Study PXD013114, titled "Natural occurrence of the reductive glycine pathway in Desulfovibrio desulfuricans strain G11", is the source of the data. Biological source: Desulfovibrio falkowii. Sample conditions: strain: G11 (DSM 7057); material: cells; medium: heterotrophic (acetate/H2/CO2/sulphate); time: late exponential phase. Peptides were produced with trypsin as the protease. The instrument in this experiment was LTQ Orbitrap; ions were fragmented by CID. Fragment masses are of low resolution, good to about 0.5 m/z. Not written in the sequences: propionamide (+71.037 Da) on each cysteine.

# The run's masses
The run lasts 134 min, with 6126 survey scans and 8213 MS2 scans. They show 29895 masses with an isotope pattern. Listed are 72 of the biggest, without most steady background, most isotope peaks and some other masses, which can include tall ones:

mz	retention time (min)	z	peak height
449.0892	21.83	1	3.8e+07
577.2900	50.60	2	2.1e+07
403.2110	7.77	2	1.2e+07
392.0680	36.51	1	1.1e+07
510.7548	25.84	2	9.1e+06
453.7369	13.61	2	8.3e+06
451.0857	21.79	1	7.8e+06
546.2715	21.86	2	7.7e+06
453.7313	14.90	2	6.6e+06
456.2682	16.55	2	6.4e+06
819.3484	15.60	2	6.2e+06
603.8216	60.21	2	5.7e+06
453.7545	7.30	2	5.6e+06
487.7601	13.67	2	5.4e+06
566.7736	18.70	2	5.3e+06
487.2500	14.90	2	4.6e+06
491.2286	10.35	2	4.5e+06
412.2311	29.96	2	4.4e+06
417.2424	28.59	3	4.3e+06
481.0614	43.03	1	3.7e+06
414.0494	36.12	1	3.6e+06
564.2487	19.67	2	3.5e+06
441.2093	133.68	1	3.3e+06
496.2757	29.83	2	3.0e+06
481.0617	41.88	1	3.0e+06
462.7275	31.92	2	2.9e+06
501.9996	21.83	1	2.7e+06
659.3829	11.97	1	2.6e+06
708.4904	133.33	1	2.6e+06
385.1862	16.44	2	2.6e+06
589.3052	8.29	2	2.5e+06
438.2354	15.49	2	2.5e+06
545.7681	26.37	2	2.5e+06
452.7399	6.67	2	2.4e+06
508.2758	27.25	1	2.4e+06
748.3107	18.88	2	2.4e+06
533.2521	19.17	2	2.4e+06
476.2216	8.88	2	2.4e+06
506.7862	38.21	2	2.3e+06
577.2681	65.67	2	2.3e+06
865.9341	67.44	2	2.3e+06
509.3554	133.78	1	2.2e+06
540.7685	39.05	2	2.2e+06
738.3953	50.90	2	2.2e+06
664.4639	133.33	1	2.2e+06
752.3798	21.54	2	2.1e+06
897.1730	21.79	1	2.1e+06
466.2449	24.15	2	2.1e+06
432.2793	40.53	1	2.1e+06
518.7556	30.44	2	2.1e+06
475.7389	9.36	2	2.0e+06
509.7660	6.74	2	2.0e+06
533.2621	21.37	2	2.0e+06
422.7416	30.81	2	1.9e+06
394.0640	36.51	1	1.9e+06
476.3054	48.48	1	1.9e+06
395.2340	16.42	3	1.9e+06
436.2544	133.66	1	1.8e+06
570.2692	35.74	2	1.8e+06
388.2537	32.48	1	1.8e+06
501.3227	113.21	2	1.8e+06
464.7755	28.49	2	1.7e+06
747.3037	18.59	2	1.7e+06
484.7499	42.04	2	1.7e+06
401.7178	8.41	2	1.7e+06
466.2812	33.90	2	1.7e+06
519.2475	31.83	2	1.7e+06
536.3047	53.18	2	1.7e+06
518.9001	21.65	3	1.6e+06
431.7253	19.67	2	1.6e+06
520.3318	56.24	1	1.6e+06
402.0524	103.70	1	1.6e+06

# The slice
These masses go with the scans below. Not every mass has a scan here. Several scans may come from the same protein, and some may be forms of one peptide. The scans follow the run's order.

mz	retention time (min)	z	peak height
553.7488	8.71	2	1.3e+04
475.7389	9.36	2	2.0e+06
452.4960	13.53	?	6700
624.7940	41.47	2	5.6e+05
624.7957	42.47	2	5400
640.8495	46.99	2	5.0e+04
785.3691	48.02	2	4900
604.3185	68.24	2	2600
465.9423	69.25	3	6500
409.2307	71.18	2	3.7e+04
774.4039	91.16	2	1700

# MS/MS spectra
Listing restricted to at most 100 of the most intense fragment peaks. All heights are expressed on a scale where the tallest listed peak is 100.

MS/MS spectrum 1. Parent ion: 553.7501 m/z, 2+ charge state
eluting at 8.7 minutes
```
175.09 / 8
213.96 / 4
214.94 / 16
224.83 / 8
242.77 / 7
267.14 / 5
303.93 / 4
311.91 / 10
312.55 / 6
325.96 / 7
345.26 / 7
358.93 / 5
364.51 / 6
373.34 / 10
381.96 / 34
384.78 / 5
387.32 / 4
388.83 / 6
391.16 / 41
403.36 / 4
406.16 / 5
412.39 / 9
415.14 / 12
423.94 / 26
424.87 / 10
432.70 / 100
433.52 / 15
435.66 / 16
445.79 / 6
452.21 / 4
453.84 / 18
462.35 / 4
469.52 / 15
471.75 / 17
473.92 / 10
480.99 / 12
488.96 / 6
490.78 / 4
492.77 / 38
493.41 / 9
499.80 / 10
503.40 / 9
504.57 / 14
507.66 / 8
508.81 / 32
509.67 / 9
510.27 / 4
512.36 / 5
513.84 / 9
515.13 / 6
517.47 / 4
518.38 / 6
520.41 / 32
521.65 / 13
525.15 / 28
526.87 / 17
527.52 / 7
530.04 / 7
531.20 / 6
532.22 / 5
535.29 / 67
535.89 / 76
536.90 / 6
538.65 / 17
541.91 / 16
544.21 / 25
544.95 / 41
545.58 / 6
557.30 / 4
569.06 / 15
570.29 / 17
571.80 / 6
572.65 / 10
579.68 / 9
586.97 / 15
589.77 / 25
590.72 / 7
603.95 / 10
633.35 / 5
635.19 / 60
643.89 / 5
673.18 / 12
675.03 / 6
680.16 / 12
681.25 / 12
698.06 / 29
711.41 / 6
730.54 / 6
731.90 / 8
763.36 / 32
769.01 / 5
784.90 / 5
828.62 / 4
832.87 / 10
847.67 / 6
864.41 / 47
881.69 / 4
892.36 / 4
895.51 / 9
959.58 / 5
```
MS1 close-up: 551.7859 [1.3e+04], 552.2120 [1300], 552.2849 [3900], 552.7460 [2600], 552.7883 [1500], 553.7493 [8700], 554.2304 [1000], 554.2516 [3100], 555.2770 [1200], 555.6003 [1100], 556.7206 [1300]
Proposed peptide: EITQDESER (0.99)
From: phosphoglycolate phosphatase (Defa_01440, A0ABQ0E4Q6)
Peaks accounted for: 175.09 is y1, 391.16 is y3, 432.70 is y7++, 520.41 is y4, 544.95 is prec-H2O++, 570.29 is b5-NH3, 635.19 is y5, 763.36 is y6, 864.41 is y7

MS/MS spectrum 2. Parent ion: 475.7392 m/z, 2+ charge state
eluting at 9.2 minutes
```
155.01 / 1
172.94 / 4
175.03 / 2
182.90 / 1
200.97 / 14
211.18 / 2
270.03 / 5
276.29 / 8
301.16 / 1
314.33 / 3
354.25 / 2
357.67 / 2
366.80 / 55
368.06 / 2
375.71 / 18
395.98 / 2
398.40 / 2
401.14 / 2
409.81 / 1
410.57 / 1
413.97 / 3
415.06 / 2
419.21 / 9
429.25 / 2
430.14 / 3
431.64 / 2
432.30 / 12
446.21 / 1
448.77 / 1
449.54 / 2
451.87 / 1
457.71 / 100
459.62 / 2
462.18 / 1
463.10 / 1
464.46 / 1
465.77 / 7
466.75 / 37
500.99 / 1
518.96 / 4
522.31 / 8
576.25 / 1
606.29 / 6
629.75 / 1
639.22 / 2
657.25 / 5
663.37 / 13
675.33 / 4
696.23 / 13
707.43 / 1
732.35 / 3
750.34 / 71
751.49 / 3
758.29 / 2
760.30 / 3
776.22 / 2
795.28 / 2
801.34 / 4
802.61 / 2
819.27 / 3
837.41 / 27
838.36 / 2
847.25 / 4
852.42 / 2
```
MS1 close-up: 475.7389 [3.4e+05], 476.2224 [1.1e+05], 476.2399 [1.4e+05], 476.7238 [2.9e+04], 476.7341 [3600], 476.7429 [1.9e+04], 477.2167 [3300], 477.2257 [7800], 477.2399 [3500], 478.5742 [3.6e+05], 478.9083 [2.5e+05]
Proposed peptide: ISSGCGVTR (0.99)
Peaks accounted for: 175.03 is y1, 200.97 is b2, 276.29 is y2, 366.80 is y7-H2O++, 375.71 is y7++, 419.21 is y8++, 432.30 is y4, 466.75 is prec-H2O++, 606.29 is y5, 657.25 is b7-H2O, 663.37 is y6, 675.33 is b7, 732.35 is y7-H2O, 750.34 is y7, 751.49 is y7 isotope, 837.41 is y8, 838.36 is y8 isotope

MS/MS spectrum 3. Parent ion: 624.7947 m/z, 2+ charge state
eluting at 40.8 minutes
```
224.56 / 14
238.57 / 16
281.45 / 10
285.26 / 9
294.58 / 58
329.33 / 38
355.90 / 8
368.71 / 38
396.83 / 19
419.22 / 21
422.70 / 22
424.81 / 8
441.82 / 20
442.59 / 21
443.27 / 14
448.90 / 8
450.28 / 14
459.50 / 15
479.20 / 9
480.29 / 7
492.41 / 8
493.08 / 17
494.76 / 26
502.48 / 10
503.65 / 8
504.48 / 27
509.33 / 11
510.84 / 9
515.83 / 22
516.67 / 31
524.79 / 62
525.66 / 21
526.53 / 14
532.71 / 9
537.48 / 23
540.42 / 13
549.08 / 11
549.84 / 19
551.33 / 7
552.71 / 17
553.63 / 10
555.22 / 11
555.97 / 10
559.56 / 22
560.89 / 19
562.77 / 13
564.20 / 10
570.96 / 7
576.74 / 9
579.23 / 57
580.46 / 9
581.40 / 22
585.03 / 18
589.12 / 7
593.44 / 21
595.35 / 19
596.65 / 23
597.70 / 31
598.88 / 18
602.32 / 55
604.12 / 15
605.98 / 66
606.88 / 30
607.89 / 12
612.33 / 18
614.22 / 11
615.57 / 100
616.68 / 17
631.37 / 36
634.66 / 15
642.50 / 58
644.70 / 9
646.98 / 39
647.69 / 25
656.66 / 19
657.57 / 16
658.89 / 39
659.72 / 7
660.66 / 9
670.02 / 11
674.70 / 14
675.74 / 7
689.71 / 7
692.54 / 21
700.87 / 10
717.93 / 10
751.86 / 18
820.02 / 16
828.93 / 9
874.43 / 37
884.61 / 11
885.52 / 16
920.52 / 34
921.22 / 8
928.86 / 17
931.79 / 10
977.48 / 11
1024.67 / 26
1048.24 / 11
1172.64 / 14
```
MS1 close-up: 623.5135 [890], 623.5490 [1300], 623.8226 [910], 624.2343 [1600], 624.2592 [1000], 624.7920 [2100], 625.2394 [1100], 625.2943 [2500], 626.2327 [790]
Proposed peptide: SLCNLGSCGPR (0.99)
Peaks accounted for: 329.33 is y3, 524.79 is y9++, 581.40 is y10++, 602.32 is b5, 615.57 is prec-H2O++, 646.98 is y6, 874.43 is y8, 920.52 is b8, 977.48 is b9

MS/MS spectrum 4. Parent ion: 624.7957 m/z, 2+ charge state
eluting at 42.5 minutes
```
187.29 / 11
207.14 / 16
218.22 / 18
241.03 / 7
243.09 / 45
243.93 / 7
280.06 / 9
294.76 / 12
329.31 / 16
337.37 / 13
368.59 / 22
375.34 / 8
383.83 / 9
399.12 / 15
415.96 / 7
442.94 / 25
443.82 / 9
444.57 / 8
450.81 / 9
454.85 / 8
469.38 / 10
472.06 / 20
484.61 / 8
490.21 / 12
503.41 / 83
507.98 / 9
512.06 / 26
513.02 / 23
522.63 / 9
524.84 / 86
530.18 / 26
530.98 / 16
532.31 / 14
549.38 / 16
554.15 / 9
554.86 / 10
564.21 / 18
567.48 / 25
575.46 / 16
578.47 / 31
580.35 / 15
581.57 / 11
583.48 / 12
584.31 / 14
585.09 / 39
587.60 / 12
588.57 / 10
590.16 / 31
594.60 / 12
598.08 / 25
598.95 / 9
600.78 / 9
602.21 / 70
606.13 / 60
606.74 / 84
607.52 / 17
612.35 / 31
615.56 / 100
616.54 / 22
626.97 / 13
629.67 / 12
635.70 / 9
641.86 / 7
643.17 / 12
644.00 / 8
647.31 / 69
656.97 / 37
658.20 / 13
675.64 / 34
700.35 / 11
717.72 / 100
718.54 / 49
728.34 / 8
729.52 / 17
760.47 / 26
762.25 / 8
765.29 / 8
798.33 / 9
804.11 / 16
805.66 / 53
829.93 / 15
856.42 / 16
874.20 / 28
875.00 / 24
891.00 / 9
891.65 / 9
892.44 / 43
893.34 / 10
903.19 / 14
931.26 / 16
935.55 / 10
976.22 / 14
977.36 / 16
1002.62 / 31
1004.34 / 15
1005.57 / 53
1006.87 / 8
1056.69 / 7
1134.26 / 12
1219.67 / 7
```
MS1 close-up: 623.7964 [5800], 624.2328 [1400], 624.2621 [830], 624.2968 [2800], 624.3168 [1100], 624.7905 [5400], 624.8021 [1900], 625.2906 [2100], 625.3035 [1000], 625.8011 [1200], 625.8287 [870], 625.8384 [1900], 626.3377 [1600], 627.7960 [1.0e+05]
The same precursor as scan 3, but 2 min later. Shared peaks include scan 3's b5, b9, y3, y6, y8 and y9++.
Proposed peptide: SLCNLGSCGPR (0.99)
Peaks accounted for: 329.31 is y3, 375.34 is b3, 472.06 is b4-NH3, 503.41 is y4, 524.84 is y9++, 584.31 is b5-H2O, 590.16 is y5, 602.21 is b5, 615.56 is prec-H2O++, 647.31 is y6, 728.34 is b7-H2O, 760.47 is y7, 856.42 is y8-H2O, 874.20 is y8, 977.36 is b9

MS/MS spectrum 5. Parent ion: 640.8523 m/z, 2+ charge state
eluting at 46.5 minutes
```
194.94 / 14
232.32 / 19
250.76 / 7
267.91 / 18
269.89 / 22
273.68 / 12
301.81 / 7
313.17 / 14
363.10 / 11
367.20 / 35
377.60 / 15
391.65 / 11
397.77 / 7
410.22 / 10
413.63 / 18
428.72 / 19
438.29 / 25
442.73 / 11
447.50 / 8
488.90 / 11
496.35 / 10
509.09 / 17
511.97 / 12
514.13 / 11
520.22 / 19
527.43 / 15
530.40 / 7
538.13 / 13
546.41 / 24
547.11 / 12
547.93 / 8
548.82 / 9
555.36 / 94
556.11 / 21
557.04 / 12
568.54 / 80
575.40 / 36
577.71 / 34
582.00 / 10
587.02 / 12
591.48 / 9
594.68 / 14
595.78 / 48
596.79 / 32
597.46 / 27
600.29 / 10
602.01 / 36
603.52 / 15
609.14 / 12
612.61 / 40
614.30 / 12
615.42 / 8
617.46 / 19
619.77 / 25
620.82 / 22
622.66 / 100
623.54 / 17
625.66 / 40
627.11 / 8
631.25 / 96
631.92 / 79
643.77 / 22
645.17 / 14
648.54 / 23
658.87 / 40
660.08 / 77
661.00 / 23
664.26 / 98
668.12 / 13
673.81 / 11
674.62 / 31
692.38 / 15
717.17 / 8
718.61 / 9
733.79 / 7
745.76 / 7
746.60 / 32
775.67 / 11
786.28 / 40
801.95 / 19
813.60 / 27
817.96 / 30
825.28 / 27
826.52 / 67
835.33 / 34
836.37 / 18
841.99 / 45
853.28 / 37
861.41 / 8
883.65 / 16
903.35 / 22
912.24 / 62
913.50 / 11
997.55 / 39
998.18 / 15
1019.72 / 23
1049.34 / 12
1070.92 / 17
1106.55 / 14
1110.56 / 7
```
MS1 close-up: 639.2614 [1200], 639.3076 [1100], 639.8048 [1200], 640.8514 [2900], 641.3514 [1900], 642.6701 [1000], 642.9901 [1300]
Proposed peptide: VAIGNPDSVPVGR (0.99)
From: Molybdate ABC transporter substrate-binding protein (modA, A0ABQ0EBF8)
Peaks accounted for: 232.32 is y2, 313.17 is a4 or y3-H2O, 410.22 is y4-H2O, 438.29 is b5-NH3, 527.43 is y5, 591.48 is y12++, 614.30 is y6, 631.92 is prec-H2O++, 826.52 is y8, 853.28 is b9, 997.55 is y10, 1106.55 is b12, 1110.56 is y11

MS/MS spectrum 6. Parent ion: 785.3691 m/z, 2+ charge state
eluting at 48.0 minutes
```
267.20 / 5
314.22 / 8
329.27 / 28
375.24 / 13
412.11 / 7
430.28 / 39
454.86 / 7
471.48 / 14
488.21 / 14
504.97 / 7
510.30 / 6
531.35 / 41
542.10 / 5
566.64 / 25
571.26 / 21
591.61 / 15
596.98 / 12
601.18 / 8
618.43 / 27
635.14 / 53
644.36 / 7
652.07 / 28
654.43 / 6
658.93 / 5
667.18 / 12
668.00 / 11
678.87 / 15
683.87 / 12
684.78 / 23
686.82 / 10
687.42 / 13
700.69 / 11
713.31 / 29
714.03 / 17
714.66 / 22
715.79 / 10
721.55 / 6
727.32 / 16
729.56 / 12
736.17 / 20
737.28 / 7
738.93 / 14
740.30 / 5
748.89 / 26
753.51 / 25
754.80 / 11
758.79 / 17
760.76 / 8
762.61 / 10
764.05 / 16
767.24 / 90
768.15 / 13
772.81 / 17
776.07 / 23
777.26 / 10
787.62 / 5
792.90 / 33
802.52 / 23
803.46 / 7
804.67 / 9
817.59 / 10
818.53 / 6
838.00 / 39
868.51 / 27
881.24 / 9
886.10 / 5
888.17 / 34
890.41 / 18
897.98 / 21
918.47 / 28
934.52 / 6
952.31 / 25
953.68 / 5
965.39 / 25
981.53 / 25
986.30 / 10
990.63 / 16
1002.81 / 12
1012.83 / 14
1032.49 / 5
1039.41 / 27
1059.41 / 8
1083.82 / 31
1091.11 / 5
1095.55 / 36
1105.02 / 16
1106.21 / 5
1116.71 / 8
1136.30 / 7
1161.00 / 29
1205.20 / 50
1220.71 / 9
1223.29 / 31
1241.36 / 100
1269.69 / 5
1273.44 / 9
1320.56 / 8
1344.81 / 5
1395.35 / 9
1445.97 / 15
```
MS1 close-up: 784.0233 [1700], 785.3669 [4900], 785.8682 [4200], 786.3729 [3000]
Proposed peptide: GGVSCGGLSYSTTPGR (0.99)
Peaks accounted for: 329.27 is y3, 412.11 is y4-H2O, 430.28 is y4, 531.35 is y5, 571.26 is b7-H2O, 618.43 is y6, 635.14 is y12++, 678.87 is y13++, 868.51 is y8, 934.52 is b10-H2O, 952.31 is b10, 981.53 is y9, 1039.41 is b11, 1095.55 is y11, 1241.36 is b13, 1269.69 is y12, 1320.56 is b14-H2O

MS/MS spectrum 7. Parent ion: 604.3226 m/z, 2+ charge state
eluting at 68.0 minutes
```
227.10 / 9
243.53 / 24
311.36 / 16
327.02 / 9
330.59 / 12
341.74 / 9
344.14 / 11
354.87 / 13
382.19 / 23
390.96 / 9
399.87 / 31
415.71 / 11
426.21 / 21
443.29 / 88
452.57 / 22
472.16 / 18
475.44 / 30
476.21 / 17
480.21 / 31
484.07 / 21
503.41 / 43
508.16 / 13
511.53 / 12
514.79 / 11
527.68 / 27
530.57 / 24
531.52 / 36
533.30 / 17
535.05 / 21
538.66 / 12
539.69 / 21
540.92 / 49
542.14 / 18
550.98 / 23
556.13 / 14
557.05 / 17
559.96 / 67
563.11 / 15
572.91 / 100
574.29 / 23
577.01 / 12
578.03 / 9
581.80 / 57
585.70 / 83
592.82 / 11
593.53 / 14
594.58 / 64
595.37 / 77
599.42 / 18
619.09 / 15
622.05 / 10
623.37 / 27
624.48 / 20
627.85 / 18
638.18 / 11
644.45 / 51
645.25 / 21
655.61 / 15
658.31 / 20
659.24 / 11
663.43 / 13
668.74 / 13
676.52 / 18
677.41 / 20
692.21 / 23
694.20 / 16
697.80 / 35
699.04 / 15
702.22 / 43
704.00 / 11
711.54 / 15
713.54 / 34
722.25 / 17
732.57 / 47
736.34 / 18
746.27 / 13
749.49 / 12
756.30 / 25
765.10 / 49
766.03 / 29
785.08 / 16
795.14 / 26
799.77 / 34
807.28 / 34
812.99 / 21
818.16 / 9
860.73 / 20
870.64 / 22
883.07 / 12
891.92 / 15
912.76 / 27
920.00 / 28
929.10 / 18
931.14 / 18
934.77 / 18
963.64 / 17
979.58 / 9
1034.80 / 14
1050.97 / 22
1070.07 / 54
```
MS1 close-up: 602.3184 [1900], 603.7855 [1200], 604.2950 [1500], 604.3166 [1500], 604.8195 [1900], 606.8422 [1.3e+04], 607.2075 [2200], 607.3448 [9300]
Proposed peptide: LDDVVYSQLR (0.30); else TAGGLYIPDTAK with an M+1 precursor (0.10); else other (0.60)
From: Protein HflC (Defa_16660, A0ABQ0E8T0), if the peptide is right
Peaks accounted for under the best match: 344.14 is b3, 443.29 is b4, 503.41 is y4, 595.37 is prec-H2O++, 765.10 is y6, 766.03 is y6 isotope, 979.58 is y8

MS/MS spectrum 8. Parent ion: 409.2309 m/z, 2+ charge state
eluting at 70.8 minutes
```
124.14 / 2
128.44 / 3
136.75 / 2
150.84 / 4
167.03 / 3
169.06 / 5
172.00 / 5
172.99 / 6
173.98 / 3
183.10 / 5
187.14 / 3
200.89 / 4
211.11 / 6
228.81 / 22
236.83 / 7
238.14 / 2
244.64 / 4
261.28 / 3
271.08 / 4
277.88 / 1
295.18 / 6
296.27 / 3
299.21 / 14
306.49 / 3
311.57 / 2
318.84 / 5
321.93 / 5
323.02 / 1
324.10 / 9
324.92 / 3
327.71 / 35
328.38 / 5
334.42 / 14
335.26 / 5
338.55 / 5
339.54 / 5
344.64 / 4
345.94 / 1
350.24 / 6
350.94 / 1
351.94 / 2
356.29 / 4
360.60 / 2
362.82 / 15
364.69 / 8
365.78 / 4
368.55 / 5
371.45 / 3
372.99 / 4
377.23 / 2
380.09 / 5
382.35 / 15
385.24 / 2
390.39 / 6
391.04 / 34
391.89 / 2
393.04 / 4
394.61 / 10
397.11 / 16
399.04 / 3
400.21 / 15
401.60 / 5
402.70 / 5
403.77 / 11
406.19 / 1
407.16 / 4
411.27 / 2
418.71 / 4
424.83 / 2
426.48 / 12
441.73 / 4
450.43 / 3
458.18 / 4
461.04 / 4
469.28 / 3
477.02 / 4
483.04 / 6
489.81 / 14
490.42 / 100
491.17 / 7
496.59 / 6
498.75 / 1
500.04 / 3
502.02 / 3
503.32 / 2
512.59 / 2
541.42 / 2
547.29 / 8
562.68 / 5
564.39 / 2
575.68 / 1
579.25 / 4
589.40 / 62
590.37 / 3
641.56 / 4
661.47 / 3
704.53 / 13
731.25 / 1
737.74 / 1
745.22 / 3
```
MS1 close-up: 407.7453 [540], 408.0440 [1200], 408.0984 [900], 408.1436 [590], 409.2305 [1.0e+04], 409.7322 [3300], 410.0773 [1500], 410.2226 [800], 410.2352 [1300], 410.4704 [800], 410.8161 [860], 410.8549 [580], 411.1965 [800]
Proposed peptide: LDVPAFR (0.95)
From: Large ribosomal subunit protein bL19 (rplS, A0ABQ0E5E2)
Peaks accounted for: 211.11 is b2-H2O, 328.38 is b3, 400.21 is prec-H2O++, 490.42 is y4, 589.40 is y5, 590.37 is y5 isotope, 704.53 is y6

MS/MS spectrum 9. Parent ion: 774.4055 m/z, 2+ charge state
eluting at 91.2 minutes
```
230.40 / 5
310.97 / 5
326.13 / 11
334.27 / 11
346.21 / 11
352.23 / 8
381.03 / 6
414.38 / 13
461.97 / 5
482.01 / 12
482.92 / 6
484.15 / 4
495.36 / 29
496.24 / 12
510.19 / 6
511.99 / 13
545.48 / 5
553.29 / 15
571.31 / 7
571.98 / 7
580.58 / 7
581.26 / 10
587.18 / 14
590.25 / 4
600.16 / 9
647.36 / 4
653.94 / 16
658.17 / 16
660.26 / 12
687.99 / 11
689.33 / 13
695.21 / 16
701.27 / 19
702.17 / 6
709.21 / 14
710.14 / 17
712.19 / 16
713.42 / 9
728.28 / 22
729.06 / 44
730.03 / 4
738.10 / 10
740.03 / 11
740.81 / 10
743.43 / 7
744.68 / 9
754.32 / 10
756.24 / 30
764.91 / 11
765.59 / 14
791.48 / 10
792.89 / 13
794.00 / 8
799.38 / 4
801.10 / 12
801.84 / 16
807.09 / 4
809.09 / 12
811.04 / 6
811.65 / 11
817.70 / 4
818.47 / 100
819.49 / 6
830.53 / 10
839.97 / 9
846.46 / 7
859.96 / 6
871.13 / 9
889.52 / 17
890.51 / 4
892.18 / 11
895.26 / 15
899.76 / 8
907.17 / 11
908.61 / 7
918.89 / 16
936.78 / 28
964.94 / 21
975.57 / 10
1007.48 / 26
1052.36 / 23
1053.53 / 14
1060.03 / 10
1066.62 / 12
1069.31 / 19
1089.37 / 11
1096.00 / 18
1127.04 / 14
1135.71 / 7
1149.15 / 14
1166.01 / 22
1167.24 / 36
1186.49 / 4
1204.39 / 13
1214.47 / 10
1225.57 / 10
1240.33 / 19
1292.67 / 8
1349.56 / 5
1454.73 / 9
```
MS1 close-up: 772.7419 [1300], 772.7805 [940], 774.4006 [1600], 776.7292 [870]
Proposed peptide: MVLAN[+0.9840]EAPLLNPQH (0.30); else MVLANEAPLLNPQH with an M+1 precursor (0.15); else other (0.55)
From: Protein HflC (Defa_16660, A0ABQ0E8T0), if the peptide is right
Peaks accounted for under the best match: 326.13 is b3-H2O, 381.03 is y3, 495.36 is y4, 496.24 is y4 isotope, 590.25 is y5-H2O, 765.59 is prec-H2O++, 799.38 is a8, 818.47 is y7, 819.49 is y7 isotope, 889.52 is y8, 890.51 is y8 isotope, 1186.49 is y11-H2O

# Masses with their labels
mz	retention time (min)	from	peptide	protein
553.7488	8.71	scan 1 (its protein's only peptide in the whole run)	EITQDESER	phosphoglycolate phosphatase (A0ABQ0E4Q6) (rests on one peptide)
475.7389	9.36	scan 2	ISSGCGVTR	-
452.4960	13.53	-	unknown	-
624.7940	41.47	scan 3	SLCNLGSCGPR	-
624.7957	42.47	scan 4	SLCNLGSCGPR	-
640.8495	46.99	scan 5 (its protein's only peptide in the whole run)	VAIGNPDSVPVGR	modA (rests on one peptide)
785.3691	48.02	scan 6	GGVSCGGLSYSTTPGR	-
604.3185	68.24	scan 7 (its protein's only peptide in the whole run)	LDDVVYSQLR (only a guess)	Protein HflC (A0ABQ0E8T0), if the peptide is right (rests on one peptide)
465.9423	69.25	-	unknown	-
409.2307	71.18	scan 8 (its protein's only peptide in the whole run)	LDVPAFR	rplS (rests on one peptide)
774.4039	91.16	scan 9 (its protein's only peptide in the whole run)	MVLAN[+0.9840]EAPLLNPQH (only a guess)	Protein HflC (A0ABQ0E8T0), if the peptide is right (rests on one peptide)